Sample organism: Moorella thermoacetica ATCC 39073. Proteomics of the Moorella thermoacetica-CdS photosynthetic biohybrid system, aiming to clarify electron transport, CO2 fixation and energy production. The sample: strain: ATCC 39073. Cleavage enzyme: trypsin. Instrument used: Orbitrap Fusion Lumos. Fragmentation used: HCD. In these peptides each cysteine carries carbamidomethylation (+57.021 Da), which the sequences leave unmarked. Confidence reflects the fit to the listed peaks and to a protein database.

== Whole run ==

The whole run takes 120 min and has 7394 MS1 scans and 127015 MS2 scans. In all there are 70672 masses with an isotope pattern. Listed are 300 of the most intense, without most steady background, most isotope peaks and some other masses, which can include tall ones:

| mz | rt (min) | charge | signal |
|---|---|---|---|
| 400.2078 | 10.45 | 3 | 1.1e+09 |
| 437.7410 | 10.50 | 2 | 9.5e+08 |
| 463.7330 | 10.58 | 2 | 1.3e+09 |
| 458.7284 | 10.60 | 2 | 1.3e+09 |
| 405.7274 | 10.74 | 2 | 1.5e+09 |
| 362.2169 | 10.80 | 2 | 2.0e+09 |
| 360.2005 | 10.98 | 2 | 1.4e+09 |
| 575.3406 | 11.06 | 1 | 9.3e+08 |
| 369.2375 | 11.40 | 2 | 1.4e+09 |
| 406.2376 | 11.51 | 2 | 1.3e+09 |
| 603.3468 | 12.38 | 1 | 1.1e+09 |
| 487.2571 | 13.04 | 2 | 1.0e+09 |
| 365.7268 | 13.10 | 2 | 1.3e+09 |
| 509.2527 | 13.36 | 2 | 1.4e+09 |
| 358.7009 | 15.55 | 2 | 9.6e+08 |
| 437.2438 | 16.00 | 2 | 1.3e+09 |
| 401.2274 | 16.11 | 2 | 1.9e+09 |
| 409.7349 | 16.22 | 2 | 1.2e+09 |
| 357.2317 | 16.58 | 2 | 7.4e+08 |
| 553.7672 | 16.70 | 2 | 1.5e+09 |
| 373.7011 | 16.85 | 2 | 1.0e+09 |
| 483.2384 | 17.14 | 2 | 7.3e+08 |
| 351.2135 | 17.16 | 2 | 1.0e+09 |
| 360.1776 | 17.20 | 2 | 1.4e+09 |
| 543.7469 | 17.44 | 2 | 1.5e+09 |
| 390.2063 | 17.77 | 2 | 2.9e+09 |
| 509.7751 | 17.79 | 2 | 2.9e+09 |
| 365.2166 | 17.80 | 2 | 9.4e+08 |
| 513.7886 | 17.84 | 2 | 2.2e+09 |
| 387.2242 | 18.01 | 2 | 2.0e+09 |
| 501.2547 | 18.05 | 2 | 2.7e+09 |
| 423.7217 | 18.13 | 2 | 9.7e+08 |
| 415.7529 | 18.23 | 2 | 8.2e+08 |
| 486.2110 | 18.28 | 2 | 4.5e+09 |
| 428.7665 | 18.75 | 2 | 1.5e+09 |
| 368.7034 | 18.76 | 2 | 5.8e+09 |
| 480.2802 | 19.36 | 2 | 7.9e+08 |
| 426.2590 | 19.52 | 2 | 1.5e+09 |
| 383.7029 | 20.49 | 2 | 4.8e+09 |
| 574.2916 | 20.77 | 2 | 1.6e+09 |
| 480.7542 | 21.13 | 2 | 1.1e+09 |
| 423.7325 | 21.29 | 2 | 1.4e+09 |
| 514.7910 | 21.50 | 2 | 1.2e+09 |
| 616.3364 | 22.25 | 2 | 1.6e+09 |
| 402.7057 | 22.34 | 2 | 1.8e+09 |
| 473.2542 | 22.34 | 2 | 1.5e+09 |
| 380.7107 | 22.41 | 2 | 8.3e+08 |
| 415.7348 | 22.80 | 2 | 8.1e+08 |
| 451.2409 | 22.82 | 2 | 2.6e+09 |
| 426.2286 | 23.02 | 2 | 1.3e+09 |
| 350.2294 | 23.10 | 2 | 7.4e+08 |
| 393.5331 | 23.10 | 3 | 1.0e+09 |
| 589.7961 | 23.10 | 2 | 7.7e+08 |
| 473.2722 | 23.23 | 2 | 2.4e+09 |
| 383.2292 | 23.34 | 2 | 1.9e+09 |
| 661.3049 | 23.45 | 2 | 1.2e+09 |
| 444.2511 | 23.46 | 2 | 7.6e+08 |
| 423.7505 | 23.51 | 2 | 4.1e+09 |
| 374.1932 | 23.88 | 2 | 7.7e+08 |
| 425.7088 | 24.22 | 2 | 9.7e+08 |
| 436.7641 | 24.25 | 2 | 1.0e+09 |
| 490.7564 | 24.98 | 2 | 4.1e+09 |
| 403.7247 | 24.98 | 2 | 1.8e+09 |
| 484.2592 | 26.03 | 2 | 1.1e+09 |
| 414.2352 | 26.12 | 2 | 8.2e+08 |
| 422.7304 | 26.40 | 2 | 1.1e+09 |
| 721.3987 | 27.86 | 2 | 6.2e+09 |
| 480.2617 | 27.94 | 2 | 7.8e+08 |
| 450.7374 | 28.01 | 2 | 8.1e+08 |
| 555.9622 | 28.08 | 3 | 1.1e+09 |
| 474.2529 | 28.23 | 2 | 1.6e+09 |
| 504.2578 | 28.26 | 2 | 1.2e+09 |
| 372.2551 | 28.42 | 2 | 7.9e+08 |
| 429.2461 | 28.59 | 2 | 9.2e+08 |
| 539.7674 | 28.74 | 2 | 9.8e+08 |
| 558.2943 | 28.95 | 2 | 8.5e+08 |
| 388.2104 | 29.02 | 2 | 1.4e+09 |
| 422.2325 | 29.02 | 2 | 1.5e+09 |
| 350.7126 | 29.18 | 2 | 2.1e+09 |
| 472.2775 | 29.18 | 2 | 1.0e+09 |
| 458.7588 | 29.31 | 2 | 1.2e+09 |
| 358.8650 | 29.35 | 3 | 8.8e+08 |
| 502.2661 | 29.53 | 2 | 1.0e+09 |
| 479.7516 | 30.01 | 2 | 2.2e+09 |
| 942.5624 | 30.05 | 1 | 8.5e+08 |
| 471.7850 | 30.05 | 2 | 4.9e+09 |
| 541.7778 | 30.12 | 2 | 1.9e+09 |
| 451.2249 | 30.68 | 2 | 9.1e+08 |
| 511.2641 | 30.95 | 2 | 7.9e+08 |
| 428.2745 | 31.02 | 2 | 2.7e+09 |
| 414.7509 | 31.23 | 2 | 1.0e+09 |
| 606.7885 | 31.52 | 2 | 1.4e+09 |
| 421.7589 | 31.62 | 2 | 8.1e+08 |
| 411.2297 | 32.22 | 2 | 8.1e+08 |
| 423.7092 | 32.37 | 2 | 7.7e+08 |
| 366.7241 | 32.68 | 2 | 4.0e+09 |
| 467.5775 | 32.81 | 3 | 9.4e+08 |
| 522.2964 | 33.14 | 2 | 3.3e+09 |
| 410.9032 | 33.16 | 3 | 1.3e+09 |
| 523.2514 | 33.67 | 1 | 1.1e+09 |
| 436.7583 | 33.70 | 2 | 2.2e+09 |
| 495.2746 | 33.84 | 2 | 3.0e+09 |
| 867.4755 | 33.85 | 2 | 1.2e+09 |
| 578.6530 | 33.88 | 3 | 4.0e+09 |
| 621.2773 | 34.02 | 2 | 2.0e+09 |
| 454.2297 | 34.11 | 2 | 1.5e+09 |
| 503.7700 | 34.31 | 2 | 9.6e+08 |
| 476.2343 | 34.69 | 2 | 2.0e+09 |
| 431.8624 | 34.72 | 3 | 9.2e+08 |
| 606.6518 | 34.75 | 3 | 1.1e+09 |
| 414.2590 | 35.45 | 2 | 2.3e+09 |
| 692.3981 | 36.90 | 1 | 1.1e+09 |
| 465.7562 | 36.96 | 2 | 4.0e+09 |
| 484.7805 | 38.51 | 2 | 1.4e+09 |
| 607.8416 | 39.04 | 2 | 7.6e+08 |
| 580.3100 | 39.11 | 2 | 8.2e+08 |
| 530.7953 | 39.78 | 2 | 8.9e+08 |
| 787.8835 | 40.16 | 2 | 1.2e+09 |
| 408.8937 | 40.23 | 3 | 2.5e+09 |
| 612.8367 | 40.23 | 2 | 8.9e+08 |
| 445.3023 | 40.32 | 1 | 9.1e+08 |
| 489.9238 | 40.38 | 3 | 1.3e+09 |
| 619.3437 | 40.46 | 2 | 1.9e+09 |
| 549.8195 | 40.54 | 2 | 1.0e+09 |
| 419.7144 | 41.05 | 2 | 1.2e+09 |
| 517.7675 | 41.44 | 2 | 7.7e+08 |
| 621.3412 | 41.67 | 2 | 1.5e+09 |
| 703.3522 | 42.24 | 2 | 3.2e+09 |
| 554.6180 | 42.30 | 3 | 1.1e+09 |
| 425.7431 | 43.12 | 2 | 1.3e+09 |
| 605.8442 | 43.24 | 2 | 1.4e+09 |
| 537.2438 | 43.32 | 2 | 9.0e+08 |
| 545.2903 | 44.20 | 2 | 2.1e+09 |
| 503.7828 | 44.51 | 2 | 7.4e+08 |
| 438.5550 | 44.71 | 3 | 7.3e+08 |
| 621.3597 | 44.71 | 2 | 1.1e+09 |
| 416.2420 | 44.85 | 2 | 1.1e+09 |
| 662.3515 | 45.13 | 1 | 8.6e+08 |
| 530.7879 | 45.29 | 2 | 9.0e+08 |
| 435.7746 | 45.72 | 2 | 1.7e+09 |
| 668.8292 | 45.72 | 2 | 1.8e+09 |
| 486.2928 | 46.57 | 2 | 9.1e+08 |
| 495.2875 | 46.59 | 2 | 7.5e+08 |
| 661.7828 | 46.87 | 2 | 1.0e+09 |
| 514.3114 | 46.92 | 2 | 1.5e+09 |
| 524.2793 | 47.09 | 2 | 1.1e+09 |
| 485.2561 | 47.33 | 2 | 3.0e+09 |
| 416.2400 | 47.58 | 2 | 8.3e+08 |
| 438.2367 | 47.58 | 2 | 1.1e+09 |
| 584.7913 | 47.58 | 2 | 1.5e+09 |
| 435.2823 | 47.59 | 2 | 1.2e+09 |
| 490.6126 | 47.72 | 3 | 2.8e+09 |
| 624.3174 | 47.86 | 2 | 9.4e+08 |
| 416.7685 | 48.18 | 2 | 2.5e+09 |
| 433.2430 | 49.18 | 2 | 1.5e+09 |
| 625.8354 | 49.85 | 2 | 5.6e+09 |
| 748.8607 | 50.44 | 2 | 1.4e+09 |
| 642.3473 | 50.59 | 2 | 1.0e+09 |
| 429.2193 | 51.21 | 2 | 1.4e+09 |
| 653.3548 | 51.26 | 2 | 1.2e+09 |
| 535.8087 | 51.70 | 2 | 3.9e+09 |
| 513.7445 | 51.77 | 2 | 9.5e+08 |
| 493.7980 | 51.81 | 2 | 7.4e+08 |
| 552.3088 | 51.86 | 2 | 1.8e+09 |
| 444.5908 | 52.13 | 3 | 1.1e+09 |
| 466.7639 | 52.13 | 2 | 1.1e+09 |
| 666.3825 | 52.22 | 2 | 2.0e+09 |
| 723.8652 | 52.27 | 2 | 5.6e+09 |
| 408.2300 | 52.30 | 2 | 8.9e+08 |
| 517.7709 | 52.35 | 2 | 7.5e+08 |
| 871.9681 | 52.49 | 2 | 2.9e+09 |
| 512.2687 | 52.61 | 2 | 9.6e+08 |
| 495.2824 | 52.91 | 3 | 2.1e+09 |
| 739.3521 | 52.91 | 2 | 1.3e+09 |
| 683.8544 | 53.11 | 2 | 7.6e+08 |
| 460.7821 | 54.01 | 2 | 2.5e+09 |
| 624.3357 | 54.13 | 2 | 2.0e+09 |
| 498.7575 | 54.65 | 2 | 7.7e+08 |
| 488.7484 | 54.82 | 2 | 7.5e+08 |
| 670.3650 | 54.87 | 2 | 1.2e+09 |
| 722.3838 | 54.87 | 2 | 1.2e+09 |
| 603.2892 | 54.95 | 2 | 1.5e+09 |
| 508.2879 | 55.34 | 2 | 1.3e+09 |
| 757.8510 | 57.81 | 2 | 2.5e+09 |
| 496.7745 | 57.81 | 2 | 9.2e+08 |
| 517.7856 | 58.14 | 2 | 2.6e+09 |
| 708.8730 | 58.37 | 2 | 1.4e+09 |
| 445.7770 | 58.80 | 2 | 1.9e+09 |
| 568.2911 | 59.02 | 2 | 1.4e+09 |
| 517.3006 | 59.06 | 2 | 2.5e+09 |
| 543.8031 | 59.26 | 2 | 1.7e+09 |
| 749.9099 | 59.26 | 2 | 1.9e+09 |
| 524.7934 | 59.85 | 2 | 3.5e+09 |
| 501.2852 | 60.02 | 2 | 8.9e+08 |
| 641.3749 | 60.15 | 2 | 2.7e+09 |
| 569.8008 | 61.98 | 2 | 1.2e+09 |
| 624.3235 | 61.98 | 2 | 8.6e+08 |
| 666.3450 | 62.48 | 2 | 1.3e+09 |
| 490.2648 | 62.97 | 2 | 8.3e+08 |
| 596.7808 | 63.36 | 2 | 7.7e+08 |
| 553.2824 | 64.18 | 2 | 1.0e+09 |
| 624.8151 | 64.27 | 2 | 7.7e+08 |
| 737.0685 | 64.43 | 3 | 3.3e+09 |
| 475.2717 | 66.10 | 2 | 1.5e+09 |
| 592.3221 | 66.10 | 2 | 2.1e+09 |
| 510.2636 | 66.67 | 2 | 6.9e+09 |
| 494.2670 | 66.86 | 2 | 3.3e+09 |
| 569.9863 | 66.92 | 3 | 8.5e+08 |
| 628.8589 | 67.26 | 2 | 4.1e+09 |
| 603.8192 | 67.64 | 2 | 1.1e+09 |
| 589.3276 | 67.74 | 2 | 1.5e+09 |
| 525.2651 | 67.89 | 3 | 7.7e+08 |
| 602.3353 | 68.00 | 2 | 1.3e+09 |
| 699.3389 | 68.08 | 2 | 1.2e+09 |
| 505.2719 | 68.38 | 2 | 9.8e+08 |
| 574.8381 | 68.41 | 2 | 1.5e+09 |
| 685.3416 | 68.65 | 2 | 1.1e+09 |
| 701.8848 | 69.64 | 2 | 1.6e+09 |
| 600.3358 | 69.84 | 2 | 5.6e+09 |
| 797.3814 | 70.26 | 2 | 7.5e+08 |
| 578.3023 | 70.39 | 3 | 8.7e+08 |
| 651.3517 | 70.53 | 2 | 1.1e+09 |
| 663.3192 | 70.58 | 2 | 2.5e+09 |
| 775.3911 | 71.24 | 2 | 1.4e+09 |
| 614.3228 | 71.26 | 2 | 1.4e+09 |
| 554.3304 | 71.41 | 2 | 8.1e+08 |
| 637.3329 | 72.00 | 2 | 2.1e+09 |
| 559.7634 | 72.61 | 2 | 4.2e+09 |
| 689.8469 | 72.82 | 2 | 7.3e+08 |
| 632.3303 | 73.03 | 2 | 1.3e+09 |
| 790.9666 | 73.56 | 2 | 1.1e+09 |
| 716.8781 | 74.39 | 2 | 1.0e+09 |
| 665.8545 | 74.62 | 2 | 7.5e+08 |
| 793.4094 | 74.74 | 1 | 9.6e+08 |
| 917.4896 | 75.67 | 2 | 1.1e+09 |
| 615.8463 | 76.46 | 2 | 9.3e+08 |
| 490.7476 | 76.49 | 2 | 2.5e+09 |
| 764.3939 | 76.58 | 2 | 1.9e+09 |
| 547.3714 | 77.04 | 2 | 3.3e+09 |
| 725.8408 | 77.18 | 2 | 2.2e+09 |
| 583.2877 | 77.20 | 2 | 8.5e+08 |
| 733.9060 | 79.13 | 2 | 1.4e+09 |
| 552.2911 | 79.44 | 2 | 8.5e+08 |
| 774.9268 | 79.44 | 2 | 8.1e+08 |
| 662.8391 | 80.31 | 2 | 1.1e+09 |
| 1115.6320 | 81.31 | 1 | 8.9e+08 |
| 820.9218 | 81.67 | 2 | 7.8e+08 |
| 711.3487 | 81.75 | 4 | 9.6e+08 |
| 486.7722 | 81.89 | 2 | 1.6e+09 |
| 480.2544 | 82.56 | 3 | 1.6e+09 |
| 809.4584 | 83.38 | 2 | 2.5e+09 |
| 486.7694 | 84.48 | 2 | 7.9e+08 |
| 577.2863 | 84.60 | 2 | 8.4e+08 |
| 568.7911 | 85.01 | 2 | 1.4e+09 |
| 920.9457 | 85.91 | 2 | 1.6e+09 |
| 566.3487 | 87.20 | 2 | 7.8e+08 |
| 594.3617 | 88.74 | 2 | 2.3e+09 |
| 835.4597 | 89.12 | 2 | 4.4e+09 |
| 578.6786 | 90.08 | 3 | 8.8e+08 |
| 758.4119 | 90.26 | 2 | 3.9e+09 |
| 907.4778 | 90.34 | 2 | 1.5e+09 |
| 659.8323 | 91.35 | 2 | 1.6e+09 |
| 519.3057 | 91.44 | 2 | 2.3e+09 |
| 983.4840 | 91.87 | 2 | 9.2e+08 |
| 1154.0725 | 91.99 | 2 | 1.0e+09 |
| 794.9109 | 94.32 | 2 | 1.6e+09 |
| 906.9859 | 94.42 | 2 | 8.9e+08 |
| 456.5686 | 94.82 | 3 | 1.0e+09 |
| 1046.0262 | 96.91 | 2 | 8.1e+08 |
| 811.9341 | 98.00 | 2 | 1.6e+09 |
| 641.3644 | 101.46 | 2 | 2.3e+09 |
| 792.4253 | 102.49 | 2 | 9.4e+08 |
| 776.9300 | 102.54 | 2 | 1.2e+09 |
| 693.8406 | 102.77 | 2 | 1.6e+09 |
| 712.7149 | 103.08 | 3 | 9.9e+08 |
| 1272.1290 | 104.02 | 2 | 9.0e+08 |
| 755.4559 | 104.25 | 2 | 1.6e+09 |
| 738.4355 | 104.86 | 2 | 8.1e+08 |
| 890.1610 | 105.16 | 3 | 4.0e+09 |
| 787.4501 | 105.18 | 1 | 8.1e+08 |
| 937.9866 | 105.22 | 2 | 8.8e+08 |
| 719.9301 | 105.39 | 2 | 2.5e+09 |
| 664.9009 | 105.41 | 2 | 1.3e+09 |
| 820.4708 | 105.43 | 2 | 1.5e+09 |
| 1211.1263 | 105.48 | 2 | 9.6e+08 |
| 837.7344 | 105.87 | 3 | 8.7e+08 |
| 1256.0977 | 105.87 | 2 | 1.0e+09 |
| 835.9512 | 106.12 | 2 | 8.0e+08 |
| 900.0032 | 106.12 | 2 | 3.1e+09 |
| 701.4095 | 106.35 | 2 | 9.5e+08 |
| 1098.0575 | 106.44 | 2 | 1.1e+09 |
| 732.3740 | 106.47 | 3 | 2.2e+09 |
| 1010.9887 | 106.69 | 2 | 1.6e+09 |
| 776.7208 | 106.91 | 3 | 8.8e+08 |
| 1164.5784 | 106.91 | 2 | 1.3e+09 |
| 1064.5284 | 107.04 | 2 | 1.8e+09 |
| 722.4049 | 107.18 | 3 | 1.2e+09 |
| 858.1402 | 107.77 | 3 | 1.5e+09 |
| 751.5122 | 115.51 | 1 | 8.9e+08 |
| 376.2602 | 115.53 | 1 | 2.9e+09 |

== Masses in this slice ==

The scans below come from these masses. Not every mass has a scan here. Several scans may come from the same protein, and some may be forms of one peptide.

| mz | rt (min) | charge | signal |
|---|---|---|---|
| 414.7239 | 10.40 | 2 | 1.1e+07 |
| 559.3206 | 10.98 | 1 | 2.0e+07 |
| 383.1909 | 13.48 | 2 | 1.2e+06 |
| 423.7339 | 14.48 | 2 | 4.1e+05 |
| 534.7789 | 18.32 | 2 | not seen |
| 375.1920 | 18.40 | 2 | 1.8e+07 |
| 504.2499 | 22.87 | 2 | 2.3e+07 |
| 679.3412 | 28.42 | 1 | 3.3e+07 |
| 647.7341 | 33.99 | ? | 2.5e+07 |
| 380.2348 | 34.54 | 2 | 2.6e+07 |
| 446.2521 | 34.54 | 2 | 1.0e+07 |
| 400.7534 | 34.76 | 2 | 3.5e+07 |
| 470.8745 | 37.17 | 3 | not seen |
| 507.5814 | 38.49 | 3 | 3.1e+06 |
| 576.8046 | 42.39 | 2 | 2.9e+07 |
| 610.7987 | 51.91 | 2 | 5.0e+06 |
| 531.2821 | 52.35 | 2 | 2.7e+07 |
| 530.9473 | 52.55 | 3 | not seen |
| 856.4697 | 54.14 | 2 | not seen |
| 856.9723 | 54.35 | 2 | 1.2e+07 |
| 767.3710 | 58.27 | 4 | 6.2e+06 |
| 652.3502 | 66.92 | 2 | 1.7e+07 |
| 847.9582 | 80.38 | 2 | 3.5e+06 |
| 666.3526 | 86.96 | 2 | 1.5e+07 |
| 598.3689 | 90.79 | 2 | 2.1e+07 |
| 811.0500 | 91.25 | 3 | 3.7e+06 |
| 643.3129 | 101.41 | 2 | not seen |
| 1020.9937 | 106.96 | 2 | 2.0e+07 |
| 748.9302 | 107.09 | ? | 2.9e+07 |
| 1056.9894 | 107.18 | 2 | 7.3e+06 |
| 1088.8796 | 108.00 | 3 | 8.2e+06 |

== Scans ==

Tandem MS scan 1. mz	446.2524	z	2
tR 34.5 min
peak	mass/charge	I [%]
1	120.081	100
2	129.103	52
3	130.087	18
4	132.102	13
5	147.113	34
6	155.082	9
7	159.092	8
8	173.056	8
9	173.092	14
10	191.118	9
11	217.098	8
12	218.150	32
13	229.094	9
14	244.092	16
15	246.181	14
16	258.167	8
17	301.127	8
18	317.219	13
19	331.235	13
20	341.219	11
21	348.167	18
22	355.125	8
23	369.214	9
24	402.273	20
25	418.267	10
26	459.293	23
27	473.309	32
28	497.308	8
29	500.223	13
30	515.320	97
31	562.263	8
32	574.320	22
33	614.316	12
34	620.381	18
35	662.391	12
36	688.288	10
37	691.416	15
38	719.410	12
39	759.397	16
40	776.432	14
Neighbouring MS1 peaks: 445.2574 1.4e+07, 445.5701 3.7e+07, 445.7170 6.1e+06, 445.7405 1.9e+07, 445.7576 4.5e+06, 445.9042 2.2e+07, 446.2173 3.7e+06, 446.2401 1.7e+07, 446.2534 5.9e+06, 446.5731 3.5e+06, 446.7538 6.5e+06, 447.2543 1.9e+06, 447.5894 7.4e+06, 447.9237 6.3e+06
Peak annotations: 147.113 y1 +K, 246.181 y2 +V, 402.273 y4 +GV, 473.309 y5 +A, 620.381 y6 +F, 691.416 y7 +A, 129.103 y1-H2O, 130.087 y1-NH3, 173.092 a2, 120.081 imm F
Call: EAAFAGVVK - confident, 98%
Likely also present: GGGGFPTGLK [z=2] - 229.094 b4, 317.219 y3, 418.267 y4, 515.320 y5, 662.391 y6, 719.410 y7, 776.432 y8

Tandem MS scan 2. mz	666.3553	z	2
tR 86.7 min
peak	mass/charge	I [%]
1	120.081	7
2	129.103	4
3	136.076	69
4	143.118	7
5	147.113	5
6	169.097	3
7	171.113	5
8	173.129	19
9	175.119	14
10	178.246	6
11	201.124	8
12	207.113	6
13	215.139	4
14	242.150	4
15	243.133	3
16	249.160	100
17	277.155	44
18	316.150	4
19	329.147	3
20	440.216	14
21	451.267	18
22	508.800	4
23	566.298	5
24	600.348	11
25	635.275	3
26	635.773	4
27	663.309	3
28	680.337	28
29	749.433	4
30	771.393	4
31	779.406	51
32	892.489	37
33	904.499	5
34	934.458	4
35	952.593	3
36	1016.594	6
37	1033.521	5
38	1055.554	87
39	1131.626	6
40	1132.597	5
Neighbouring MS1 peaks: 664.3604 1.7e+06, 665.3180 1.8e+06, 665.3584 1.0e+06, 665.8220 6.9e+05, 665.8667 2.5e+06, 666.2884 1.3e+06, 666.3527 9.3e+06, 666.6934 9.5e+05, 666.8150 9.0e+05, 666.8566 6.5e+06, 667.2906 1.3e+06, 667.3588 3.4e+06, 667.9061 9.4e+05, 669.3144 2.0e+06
Peak annotations: 175.119 y1 +R, 451.267 y3 +YL, 566.298 y4 +D, 680.337 y5 +N, 779.406 y6 +V, 892.489 y7 +L, 1055.554 y8 +Y, 277.155 b2 +YI, 440.216 b3 +Y, 663.309 y5-NH3, 249.160 a2, 329.147 internal VND, 136.076 imm Y
Call: YIYLVNDYLR - confident, 99%

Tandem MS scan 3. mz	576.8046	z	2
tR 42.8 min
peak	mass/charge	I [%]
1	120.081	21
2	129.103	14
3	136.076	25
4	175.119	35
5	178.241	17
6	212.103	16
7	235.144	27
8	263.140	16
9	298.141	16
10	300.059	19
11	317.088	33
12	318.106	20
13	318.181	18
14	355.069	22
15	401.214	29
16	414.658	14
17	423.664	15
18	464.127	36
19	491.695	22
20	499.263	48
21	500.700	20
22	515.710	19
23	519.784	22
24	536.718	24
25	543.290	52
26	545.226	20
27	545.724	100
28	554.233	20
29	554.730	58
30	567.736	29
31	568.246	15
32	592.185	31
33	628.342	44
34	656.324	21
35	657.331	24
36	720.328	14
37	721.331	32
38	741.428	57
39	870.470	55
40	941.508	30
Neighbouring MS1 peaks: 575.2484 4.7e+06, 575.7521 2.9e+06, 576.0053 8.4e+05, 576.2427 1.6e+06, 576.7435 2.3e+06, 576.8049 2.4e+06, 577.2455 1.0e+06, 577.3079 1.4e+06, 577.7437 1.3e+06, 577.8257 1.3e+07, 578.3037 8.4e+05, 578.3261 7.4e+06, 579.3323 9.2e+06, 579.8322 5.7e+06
Peak annotations: 175.119 y1 +R, 401.214 y3 +PE, 628.342 y5 +NL, 741.428 y6 +I, 870.470 y7 +E, 941.508 y8 +A, 519.784 y9++ +P, 212.103 b3 +GGP, 298.141 internal PAE
Call: GGPAEINLPER - confident, 99%

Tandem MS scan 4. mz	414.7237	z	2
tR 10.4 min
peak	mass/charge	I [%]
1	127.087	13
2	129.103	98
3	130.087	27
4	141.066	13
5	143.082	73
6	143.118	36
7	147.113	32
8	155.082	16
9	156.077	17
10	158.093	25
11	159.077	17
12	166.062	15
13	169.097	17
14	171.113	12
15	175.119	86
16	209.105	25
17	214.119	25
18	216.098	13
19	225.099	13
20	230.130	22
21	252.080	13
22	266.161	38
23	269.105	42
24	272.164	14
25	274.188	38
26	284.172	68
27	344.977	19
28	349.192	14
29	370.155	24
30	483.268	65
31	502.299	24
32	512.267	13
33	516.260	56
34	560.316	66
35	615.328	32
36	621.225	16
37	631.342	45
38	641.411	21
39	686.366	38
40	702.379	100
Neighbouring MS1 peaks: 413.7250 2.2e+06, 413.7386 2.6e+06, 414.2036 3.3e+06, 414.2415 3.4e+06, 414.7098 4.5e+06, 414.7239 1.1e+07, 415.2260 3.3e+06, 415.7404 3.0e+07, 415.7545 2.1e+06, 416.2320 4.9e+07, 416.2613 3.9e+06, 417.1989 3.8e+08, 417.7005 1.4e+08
Peak annotations: 147.113 y1 +K, 284.172 y2 +H, 516.260 y4 +TM, 615.328 y5 +V, 686.366 y6 +A, 143.082 b2 +AA, 214.119 b3 +A, 129.103 y1-H2O, 130.087 y1-NH3, 266.161 y2-H2O, 370.155 internal TMH
Call: AAAVTMHK - confident, 99%

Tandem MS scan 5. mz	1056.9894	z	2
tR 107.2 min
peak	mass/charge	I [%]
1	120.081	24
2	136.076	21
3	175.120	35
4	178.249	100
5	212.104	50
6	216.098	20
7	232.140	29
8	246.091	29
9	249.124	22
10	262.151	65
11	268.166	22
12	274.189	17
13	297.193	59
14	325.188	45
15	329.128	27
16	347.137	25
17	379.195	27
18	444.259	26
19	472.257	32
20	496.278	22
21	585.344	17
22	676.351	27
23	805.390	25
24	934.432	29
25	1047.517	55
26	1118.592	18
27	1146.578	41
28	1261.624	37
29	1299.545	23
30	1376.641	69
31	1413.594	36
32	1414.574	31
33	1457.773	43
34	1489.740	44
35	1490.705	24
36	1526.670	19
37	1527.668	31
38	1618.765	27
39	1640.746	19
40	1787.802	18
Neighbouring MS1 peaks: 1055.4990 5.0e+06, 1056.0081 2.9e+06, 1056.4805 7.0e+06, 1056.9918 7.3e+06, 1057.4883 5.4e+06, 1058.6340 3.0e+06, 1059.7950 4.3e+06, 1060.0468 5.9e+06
Peak annotations: 175.120 y1 +R, 232.140 y2 +G, 676.351 y6, 805.390 y7 +E, 934.432 y8 +E, 1047.517 y9 +L, 1146.578 y10 +V, 1261.624 y11 +D, 1376.641 y12 +D, 1489.740 y13 +I, 1618.765 y14 +E, 246.091 b2 +MN, 347.137 b3 +T, 329.128 b3-H2O, 120.081 imm F
Call: MNTFEIDDVLEEMALEGR as its M+1 isotope - confident, 99%

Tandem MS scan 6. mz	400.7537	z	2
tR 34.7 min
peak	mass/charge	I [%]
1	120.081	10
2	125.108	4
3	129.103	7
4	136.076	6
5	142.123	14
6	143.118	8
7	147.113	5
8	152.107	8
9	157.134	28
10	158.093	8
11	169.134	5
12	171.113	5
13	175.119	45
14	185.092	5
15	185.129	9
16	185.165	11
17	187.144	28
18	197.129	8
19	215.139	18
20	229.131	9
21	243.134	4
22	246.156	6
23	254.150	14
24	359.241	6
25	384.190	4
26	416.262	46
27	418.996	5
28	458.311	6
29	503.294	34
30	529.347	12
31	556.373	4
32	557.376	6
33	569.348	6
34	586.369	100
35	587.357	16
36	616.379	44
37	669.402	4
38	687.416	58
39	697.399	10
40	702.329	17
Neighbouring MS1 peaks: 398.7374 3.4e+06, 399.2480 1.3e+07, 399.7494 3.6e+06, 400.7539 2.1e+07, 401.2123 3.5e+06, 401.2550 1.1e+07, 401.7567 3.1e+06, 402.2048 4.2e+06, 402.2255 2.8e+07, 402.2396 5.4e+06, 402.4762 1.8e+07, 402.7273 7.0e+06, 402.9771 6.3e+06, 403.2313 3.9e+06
Peak annotations: 175.119 y1 +R, 246.156 y2 +A, 359.241 y3 +L, 416.262 y4 +G, 529.347 y5 +I, 586.369 y6 +G, 687.416 y7 +T, 215.139 b2 +LT, 158.093 y1-NH3, 229.131 y2-NH3, 669.402 y7-H2O, 197.129 b2-H2O, 254.150 b3-H2O, 187.144 a2, 143.118 internal GI-CO, 157.134 internal LA-CO, 171.113 internal GI, 185.129 internal LA
Call: LTGIGLAR - confident, 99%

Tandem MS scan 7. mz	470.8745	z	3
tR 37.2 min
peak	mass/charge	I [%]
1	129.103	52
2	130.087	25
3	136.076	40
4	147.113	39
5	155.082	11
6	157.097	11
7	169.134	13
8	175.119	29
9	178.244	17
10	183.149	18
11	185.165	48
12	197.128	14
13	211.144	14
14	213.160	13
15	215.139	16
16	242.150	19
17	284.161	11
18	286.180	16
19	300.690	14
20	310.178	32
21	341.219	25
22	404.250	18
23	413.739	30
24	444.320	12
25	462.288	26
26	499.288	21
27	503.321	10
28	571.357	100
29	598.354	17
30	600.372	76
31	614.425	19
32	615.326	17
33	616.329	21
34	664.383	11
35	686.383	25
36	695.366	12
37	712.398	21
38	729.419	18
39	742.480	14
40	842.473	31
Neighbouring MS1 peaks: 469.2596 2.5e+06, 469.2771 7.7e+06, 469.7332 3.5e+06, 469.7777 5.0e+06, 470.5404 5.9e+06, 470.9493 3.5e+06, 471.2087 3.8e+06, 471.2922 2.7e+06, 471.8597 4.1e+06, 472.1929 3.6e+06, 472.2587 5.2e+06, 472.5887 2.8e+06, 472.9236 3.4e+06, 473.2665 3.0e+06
Peak annotations: no assignments
Call: no peptide assigned
Some peaks fit a peptide that may have been co-isolated: KEIQVNVPVSVAK [z=3] - 147.113 y1, 404.250 y4, 499.288 b4, 503.321 y5, 598.354 b5, 600.372 y6, 712.398 b6

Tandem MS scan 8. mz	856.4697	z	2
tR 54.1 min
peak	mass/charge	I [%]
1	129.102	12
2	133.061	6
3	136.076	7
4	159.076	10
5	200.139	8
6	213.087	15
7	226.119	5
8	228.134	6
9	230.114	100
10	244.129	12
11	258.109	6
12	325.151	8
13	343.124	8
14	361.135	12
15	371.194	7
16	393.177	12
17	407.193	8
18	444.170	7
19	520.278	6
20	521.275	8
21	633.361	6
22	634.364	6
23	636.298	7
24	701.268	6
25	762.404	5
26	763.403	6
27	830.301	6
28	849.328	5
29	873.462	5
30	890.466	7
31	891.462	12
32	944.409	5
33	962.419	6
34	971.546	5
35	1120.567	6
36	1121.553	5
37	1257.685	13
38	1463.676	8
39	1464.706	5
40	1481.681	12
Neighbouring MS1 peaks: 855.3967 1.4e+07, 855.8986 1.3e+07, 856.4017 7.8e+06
Peak annotations: 971.546 y10, 1257.685 y14, 228.134 b2 +QV, 129.102 y1-H2O, 325.151 b3-NH3, 200.139 a2
Call: QVNLGGTATGTGLNAPLK - possible, 60%

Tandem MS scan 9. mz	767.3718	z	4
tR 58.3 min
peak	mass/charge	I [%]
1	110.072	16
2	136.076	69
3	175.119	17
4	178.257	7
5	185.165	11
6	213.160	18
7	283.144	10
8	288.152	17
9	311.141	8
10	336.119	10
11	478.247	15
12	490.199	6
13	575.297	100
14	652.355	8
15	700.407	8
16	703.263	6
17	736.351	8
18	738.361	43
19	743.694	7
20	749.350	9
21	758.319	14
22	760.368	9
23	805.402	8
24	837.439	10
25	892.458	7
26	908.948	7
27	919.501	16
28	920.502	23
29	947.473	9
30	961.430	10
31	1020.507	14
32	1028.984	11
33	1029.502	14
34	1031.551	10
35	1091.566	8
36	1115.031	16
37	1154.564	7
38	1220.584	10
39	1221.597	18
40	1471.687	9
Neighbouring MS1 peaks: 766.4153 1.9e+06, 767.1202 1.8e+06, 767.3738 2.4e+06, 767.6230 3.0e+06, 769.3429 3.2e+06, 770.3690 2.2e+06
Peak annotations: 175.119 y1 +R, 478.247 y4 +TAM, 575.297 y5 +P, 288.152 y5++, 738.361 y6 +Y, 837.439 y7 +V, 1154.564 y20++, 336.119 b3 +GDY, 1220.584 b11, 1115.031 b20++, 743.694 b20+++, 490.199 b5-H2O, 110.072 imm H, 136.076 imm Y, 1221.597 b11 iso1
Call: GDYATIHPIDHVNLHQSTNDVYPTAMR as its M+1 isotope - probable, 90%

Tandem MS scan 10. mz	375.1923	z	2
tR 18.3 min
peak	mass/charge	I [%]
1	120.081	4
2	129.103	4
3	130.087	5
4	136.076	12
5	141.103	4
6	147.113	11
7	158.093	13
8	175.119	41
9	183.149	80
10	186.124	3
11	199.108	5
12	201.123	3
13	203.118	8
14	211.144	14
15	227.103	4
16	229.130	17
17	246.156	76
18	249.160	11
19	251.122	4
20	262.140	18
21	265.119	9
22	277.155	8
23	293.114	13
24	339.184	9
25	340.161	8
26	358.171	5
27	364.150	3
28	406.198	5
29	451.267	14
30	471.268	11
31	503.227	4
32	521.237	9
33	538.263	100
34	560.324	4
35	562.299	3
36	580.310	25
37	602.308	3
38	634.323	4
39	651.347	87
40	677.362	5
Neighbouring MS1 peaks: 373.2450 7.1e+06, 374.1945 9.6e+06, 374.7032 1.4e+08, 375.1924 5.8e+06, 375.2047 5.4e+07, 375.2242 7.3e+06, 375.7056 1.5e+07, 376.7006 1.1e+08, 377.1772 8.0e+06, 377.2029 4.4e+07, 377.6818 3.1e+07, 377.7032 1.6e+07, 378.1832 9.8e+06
Peak annotations: 175.119 y1 +R, 471.268 y5, 602.308 y6 +M, 158.093 y1-NH3, 251.122 a2, 120.081 imm F
Call: FMAAGPR - probable, 90%

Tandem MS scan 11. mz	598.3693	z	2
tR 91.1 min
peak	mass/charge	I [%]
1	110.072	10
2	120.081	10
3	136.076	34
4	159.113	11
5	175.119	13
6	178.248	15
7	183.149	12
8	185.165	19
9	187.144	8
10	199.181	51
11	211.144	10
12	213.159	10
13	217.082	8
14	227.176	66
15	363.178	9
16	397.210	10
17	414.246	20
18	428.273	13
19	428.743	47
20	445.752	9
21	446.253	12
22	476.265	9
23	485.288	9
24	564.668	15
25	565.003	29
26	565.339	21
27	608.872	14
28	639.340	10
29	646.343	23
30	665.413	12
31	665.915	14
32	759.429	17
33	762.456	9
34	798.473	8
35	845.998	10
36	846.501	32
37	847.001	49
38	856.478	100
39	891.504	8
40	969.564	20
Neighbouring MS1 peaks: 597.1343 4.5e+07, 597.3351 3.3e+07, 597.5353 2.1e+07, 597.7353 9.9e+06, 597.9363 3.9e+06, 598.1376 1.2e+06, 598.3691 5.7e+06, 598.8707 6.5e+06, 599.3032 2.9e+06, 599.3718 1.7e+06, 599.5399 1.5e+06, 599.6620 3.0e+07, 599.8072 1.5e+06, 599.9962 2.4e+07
Peak annotations: 646.343 y6, 759.429 y7 +L, 856.478 y8 +P, 428.743 y8++, 969.564 y9 +L, 485.288 y9++, 227.176 b2 +LL, 199.181 a2, 183.149 internal LP-CO, 211.144 internal LP, 397.210 internal PLAD, 639.340 internal PLADEL
Call: LLLPLADELAK - probable, 90%

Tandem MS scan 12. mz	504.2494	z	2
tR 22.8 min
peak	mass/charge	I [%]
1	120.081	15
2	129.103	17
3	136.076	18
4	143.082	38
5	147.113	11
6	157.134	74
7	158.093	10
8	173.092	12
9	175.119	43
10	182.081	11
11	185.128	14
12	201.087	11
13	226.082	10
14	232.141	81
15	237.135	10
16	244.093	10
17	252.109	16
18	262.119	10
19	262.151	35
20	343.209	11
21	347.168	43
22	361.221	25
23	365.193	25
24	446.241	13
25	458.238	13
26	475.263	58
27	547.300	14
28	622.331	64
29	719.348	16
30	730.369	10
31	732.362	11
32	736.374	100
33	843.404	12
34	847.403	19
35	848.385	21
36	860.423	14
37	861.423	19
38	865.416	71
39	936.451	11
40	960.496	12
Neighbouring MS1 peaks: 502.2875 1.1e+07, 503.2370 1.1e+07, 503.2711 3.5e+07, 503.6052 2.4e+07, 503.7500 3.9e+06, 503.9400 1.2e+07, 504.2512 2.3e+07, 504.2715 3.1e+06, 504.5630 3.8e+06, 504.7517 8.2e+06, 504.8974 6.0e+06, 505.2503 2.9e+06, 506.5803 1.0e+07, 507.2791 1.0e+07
Peak annotations: 175.119 y1 +R, 262.151 y2 +S, 361.221 y3 +V, 475.263 y4 +N, 622.331 y5 +F, 736.374 y6 +N, 865.416 y7 +E, 936.451 y8 +A, 143.082 b2 +AA, 158.093 y1-NH3, 343.209 y3-H2O, 458.238 y4-NH3, 719.348 y6-NH3, 847.403 y7-H2O, 848.385 y7-NH3, 173.092 internal AE-CO, 201.087 internal AE, 226.082 internal EN-H2O, 244.093 internal EN, 262.119 internal NF, 120.081 imm F
Call: AAENFNVSR - confident, 99%

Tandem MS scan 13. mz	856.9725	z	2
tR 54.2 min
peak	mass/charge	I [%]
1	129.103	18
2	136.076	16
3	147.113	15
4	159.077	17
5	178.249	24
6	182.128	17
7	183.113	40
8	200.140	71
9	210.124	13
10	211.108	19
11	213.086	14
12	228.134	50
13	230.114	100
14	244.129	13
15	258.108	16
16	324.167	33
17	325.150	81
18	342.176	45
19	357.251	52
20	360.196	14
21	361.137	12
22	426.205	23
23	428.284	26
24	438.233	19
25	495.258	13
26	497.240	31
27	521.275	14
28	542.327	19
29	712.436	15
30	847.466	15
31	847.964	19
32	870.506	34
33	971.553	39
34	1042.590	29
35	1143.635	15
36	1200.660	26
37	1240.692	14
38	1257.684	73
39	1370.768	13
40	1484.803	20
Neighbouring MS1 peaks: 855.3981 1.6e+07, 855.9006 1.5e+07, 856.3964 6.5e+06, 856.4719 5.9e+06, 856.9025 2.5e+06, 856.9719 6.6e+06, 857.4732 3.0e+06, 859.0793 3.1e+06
Peak annotations: 147.113 y1 +K, 357.251 y3 +PL, 428.284 y4 +A, 542.327 y5 +N, 712.436 y7 +GL, 870.506 y9 +GT, 971.553 y10 +T, 1042.590 y11 +A, 1143.635 y12 +T, 1200.660 y13 +G, 1257.684 y14 +G, 1370.768 y15 +L, 1484.803 y16 +N, 228.134 b2 +QV, 342.176 b3 +N, 129.103 y1-H2O, 210.124 b2-H2O, 211.108 b2-NH3, 324.167 b3-H2O, 325.150 b3-NH3, 438.233 b4-NH3, 495.258 b5-NH3, 200.140 a2, 847.466 precursor-H2O++, 847.964 precursor-NH3++, 159.077 internal GT, 230.114 internal GTA
Call: QVNLGGTATGTGLNAPLK as its M+1 isotope - confident, 99%

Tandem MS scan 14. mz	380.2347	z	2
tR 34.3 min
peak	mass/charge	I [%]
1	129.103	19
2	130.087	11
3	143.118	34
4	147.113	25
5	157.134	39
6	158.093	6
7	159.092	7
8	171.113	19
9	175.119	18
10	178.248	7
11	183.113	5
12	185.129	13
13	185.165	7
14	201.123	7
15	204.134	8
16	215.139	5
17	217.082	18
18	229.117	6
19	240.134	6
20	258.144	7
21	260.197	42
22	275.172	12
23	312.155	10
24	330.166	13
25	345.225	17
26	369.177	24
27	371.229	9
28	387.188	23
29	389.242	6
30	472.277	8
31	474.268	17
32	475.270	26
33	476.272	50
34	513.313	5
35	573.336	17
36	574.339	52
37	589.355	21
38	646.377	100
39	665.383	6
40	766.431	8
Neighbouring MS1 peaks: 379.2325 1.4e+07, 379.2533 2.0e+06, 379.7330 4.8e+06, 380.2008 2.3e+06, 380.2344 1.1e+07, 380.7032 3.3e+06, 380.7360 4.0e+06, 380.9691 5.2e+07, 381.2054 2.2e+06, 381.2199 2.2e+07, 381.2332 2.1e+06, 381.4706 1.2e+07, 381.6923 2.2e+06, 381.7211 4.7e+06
Peak annotations: 147.113 y1 +K, 260.197 y2 +I, 389.242 y3 +E, 476.272 y4 +S, 589.355 y5 +I, 646.377 y6 +G, 171.113 b2 +LG, 371.229 b4 +IS, 129.103 y1-H2O, 130.087 y1-NH3, 143.118 a2, 183.113 internal IS-H2O, 201.123 internal IS, 217.082 internal SE, 240.134 internal GIS-H2O, 258.144 internal GIS, 312.155 internal ISE-H2O, 330.166 internal ISE, 387.188 internal GISE
Call: LGISEIK - confident, 99%

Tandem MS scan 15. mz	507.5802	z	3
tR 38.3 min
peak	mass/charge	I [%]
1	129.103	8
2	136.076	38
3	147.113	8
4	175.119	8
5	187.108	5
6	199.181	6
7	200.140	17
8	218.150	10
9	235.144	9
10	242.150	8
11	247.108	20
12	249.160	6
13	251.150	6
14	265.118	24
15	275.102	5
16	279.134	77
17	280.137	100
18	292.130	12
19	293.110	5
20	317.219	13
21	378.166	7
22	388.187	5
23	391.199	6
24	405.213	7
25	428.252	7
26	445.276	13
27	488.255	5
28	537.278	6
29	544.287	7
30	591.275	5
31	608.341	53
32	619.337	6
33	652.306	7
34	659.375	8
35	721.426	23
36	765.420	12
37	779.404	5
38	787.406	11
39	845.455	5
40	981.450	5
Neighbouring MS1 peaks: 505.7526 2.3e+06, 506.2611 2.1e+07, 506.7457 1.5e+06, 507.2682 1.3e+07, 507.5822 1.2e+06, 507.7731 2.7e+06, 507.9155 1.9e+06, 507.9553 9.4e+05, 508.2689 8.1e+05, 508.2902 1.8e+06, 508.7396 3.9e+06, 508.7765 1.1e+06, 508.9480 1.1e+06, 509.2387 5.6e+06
Peak annotations: no assignments
Call: unidentified

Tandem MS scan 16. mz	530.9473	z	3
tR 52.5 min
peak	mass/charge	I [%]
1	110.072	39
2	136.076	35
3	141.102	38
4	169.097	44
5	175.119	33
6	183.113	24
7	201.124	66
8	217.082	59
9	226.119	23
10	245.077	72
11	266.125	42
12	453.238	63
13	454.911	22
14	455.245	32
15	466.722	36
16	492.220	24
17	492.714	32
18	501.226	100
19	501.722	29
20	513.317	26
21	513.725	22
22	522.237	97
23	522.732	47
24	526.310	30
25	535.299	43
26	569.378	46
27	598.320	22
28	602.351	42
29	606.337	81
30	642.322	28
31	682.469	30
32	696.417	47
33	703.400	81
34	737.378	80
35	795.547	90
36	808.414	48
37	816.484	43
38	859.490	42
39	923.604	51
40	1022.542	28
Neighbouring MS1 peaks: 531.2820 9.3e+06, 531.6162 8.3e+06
Peak annotations: 175.119 y1 +R, 526.310 y4 +HTL, 696.417 y6 +GI, 1022.542 y8 +YY, 454.911 y12+++, 201.124 a2, 110.072 imm H, 136.076 imm Y, 455.245 y12+++ iso1
Call: EVPATAYYGIHTLR - probable, 90%
Likely also present: VGPAMAAAFAR [z=2] - 535.299 y5, 606.337 y6, 737.378 y7, 808.414 y8

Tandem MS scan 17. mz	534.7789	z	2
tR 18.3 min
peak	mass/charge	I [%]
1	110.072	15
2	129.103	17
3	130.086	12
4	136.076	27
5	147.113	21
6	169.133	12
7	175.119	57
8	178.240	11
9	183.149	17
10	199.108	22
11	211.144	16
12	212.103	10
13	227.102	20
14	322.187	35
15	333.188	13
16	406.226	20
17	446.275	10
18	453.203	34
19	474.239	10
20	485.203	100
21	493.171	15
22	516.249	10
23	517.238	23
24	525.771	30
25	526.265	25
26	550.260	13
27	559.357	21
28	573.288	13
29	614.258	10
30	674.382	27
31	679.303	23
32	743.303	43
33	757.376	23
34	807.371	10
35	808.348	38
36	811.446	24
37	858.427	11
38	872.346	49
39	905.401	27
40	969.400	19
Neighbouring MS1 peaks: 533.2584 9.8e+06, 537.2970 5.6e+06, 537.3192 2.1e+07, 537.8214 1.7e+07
Peak annotations: 175.119 y1 +R, 333.188 y3 +GT, 446.275 y4 +L, 559.357 y5 +L, 674.382 y6 +D, 811.446 y7 +H, 406.226 y7++, 493.171 b4-NH3, 525.771 precursor-H2O++, 526.265 precursor-NH3++, 110.072 imm H
Call: QEHDLLGTR - probable, 90%
Likely also present: VPEEEM[Oxidation]YR [z=2] - 614.258 y4, 743.303 y5, 872.346 y6, 969.400 y7

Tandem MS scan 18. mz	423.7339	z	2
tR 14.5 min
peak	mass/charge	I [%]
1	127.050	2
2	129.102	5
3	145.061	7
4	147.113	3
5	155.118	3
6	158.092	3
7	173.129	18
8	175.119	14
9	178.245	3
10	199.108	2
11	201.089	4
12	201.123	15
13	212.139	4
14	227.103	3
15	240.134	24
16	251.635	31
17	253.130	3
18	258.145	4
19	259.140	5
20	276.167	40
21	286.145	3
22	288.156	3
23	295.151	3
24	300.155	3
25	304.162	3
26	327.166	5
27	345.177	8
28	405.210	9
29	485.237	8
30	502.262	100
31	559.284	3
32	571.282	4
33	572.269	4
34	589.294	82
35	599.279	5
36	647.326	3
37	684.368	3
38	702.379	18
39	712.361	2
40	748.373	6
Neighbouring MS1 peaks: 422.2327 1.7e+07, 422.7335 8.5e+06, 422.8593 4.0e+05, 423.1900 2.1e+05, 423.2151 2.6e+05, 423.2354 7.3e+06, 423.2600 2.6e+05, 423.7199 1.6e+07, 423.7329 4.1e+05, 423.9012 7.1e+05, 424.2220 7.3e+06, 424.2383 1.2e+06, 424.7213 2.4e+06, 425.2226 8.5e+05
Peak annotations: 147.113 y1 +K, 647.326 y5, 129.102 y1-H2O
Call: KAEEEIK - possible, 55%; EAARGSVR as its M+1 isotope - unlikely, 5%
Likely also present: GSLSPETR [z=2] - 145.061 b2, 175.119 y1, 258.145 b3, 276.167 y2, 345.177 b4, 405.210 y3, 502.262 y4, 589.294 y5, 702.379 y6

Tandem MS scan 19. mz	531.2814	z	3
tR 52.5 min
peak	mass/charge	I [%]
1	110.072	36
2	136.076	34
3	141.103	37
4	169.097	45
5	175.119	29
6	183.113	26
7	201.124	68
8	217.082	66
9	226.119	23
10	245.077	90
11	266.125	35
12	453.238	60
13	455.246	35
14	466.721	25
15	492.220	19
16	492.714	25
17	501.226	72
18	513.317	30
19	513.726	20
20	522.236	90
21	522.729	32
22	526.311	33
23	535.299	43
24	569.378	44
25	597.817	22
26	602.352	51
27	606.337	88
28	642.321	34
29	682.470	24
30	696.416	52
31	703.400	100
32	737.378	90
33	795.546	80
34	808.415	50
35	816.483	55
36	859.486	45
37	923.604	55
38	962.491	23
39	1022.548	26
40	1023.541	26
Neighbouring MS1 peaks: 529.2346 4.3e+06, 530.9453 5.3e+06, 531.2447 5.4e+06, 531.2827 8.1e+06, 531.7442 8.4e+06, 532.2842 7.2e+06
Peak annotations: 175.119 y1 +R, 526.311 y4 +HTL, 696.416 y6 +GI, 859.486 y7 +Y, 1022.548 y8 +Y, 597.817 y10++ +TA, 201.124 a2, 110.072 imm H, 136.076 imm Y
Call: EVPATAYYGIHTLR as its M+1 isotope - probable, 90%

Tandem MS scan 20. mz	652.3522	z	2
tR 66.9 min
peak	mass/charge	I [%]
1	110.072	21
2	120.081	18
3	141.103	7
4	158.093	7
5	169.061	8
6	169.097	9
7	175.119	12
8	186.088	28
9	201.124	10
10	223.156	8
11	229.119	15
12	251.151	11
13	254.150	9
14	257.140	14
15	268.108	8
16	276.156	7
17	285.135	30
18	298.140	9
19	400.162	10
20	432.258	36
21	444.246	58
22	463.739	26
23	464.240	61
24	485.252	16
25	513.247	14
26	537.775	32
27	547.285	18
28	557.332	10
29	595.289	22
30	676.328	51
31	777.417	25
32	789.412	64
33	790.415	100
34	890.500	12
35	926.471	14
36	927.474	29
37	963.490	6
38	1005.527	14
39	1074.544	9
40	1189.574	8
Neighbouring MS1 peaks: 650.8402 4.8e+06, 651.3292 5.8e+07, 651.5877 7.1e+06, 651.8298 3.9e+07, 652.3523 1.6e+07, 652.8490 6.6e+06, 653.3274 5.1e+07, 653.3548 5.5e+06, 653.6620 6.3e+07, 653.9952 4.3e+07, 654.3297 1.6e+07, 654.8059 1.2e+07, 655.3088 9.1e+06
Peak annotations: 276.156 y2 +EK, 444.246 y4 +PA, 557.332 y5 +L, 777.417 y7 +GY, 890.500 y8 +L, 1005.527 y9 +D, 186.088 b2 +AN, 169.061 b2-NH3, 158.093 a2
Call: ANLDLGYLPAEK - confident, 99%

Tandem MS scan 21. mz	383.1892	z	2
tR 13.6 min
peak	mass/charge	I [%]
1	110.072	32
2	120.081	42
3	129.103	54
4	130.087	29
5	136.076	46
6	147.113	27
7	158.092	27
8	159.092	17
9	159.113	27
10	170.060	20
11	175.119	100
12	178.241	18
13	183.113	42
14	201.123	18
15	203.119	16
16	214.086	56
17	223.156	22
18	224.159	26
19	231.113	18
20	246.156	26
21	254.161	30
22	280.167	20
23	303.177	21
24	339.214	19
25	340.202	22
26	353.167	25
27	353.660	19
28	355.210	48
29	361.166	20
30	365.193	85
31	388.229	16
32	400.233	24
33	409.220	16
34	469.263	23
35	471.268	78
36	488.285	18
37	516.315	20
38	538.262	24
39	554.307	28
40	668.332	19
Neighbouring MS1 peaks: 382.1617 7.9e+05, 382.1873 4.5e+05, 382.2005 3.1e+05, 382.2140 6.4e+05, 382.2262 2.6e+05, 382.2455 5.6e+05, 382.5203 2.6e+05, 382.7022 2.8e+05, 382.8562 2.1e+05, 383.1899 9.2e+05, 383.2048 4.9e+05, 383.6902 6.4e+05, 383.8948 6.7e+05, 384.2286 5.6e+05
Peak annotations: 175.119 y1 +R, 400.233 y4 +AGP, 471.268 y5 +A, 158.092 y1-NH3, 254.161 y2-H2O, 554.307 y6-CH4SO, 231.113 b2-CH4SO, 120.081 imm F
Call: FM[Oxidation]AAGPR - confident, 98%

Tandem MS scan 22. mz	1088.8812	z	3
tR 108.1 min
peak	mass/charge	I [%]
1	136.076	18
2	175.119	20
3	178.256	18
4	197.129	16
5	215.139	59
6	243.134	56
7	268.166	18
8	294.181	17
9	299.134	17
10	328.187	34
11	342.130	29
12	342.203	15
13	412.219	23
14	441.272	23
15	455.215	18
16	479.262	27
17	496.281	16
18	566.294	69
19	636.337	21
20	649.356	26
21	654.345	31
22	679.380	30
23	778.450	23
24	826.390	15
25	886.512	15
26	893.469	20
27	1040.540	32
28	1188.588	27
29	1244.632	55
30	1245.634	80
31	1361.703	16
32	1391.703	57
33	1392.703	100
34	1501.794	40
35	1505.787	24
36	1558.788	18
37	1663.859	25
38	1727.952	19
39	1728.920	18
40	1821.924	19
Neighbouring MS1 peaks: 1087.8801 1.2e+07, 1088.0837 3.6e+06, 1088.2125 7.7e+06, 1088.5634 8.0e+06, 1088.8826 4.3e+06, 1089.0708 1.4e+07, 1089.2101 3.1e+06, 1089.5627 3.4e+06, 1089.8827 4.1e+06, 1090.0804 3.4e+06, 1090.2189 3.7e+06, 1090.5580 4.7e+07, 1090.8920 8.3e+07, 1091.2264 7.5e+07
Peak annotations: no assignments
Call: none found

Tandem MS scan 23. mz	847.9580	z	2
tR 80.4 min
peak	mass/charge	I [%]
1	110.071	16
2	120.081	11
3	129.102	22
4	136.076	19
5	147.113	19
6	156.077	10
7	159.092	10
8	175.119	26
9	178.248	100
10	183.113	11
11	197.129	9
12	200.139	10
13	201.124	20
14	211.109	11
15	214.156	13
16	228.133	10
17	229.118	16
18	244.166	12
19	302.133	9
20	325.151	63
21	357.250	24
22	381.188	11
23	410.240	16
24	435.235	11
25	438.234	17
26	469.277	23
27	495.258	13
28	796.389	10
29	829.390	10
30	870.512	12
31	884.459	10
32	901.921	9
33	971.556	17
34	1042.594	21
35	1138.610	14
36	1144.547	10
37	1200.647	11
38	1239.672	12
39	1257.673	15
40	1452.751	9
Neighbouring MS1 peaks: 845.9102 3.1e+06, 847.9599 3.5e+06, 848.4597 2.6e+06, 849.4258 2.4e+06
Peak annotations: 147.113 y1 +K, 357.250 y3 +PL, 870.512 y9, 971.556 y10 +T, 1042.594 y11 +A, 1200.647 y13 +GT, 1257.673 y14 +G, 211.109 b2 +[Gln->pyro-Glu]-QV, 325.151 b3 +N, 438.234 b4 +L, 495.258 b5 +G, 129.102 y1-H2O, 1239.672 y14-H2O, 183.113 a2, 410.240 a4, 228.133 internal LGG
Call: [Gln->pyro-Glu]-QVNLGGTATGTGLNAPLK - confident, 99%

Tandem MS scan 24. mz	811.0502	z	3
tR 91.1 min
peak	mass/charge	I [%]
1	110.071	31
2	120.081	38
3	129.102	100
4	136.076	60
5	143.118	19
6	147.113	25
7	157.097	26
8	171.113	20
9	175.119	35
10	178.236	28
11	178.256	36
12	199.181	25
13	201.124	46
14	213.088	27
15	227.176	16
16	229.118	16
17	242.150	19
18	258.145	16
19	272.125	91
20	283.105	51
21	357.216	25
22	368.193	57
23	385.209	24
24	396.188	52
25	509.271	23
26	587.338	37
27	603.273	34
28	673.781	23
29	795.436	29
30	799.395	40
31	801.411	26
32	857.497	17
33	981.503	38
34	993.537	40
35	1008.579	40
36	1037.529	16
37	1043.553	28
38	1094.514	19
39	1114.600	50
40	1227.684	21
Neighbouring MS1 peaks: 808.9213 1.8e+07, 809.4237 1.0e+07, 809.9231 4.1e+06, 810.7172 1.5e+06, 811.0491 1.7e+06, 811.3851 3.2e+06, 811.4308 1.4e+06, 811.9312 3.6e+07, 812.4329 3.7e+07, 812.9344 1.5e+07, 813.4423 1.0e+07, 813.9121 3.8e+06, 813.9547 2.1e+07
Peak annotations: no assignments
Call: no peptide assigned

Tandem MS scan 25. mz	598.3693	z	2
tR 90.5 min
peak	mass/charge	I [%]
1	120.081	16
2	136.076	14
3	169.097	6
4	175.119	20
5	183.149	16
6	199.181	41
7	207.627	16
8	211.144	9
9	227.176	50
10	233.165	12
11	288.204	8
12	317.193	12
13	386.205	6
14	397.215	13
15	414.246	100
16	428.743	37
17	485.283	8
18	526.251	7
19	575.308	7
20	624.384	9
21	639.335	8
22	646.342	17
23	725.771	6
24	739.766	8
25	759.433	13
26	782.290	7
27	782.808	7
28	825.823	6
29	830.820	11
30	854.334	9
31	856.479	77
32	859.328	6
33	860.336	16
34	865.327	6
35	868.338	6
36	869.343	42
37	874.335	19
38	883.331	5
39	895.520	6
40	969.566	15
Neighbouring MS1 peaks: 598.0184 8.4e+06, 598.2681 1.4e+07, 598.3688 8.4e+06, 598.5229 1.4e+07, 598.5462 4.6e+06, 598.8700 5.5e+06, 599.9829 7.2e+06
The same precursor as scan 11. Shared peaks include scan 11's b2, y6, y7, y8, y8++, y9 and y9++.
Peak annotations: 575.308 y5, 646.342 y6 +A, 759.433 y7 +L, 856.479 y8 +P, 428.743 y8++, 969.566 y9 +L, 485.283 y9++, 227.176 b2 +LL, 199.181 a2, 526.251 internal PLADE, 639.335 internal PLADEL
Call: LLLPLADELAK - confident, 99%

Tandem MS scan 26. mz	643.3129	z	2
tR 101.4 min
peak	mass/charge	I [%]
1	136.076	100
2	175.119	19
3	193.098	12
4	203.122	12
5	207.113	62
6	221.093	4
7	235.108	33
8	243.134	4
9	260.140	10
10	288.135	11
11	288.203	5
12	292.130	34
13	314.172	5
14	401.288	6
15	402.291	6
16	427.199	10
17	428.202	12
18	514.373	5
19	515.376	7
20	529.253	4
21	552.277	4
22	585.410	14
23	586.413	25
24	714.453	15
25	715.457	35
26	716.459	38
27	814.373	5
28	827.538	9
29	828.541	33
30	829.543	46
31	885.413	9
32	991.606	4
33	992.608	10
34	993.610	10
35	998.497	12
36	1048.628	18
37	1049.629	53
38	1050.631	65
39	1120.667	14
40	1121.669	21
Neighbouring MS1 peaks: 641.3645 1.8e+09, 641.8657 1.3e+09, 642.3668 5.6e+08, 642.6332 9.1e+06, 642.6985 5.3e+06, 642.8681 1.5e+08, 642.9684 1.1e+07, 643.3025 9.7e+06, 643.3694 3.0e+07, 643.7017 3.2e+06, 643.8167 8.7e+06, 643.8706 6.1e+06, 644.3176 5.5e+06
Peak annotations: 175.119 y1 +R, 552.277 y4 +FTE, 814.373 y6 +FD, 885.413 y7 +A, 998.497 y8 +L, 288.135 b2 +TW, 260.140 a2
Call: TWLAFDFTER - probable, 90%

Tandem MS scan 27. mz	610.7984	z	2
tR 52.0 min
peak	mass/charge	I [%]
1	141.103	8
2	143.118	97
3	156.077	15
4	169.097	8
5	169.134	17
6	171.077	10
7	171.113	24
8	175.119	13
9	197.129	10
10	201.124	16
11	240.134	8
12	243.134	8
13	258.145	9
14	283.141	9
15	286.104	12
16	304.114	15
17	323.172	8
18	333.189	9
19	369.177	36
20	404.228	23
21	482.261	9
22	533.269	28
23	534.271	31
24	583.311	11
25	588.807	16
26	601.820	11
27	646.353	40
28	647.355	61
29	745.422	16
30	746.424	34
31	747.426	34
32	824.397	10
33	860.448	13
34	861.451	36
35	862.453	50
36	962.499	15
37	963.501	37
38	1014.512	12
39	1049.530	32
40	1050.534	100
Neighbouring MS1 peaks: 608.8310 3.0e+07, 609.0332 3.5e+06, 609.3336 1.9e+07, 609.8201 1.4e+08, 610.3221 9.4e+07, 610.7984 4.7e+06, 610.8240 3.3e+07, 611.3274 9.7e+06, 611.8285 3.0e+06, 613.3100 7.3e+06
Peak annotations: 156.077 y1 +H, 824.397 y7, 201.124 a2
Call: EVPATAYYGIH - unlikely, 35%

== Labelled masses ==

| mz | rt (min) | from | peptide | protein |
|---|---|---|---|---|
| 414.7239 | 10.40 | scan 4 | AAAVTMHK | aspartate ammonia-lyase (Q2RJ02) |
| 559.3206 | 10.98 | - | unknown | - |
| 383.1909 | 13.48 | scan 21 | FM[Oxidation]AAGPR | aspartate ammonia-lyase (Q2RJ02) |
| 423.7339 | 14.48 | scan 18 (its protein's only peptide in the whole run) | KAEEEIK (uncertain) | Uncharacterized protein (A0AAC9MTY2), if the peptide is right (rests on one peptide) |
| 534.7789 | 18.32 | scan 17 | QEHDLLGTR | aspartate ammonia-lyase (Q2RJ02) |
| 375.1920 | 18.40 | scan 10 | FMAAGPR | aspartate ammonia-lyase (Q2RJ02) |
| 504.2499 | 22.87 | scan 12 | AAENFNVSR | aspartate ammonia-lyase (Q2RJ02) |
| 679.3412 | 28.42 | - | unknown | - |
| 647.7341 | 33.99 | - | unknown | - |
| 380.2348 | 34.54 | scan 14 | LGISEIK | Uncharacterized protein (A0A1J5JPN4) |
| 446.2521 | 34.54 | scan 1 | EAAFAGVVK | aspartate ammonia-lyase (Q2RJ02) |
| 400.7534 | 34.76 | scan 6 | LTGIGLAR | aspartate ammonia-lyase (Q2RJ02) |
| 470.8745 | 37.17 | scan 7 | unknown | - |
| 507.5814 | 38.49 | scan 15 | unknown | - |
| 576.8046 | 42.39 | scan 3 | GGPAEINLPER | aspartate ammonia-lyase (Q2RJ02) |
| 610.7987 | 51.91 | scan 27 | EVPATAYYGIH (only a guess) | aspartate ammonia-lyase (Q2RJ02), if the peptide is right |
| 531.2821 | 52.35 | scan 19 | EVPATAYYGIHTLR as its M+1 isotope | aspartate ammonia-lyase (Q2RJ02) |
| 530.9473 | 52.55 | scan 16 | EVPATAYYGIHTLR | aspartate ammonia-lyase (Q2RJ02) |
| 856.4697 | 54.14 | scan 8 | QVNLGGTATGTGLNAPLK (uncertain) | aspartate ammonia-lyase (Q2RJ02), if the peptide is right |
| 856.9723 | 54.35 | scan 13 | QVNLGGTATGTGLNAPLK as its M+1 isotope | aspartate ammonia-lyase (Q2RJ02) |
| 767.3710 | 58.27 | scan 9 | GDYATIHPIDHVNLHQSTNDVYPTAMR as its M+1 isotope | aspartate ammonia-lyase (Q2RJ02) |
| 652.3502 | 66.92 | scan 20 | ANLDLGYLPAEK | aspartate ammonia-lyase (Q2RJ02) |
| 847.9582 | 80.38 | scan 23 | [Gln->pyro-Glu]-QVNLGGTATGTGLNAPLK | aspartate ammonia-lyase (Q2RJ02) |
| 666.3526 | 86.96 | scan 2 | YIYLVNDYLR | aspartate ammonia-lyase (Q2RJ02) |
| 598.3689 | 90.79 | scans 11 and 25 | LLLPLADELAK | aspartate ammonia-lyase (Q2RJ02) |
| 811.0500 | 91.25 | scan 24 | unknown | - |
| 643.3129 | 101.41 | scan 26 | TWLAFDFTER | Uncharacterized protein (A0A1J5JPN4) |
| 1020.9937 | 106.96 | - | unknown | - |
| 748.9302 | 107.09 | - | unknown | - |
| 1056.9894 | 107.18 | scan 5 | MNTFEIDDVLEEMALEGR as its M+1 isotope | Uncharacterized protein (A0A1J5JPN4) |
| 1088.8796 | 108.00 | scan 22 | unknown | - |

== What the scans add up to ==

- Scans 1, 2, 3, 4, 6, 9, 10, 11, 12, 13, 16, 17, 19, 20, 21, 23 and 25: 13 peptides of aspartate ammonia-lyase (Moth_1273, Q2RJ02). These scans cover residues 5-36, 57-68, 122-148, 154-164, 173-181, 222-249, 251-258, 281-288 and 295-312 of its 476 residues. Scans 8 and 27 may belong here too.
- Scans 5, 14 and 26: 3 peptides of Uncharacterized protein (MOOR_16020, A0A1J5JPN4, Neomoorella thermoacetica). These scans cover residues 1-18, 30-36 and 94-103 of its 130 residues.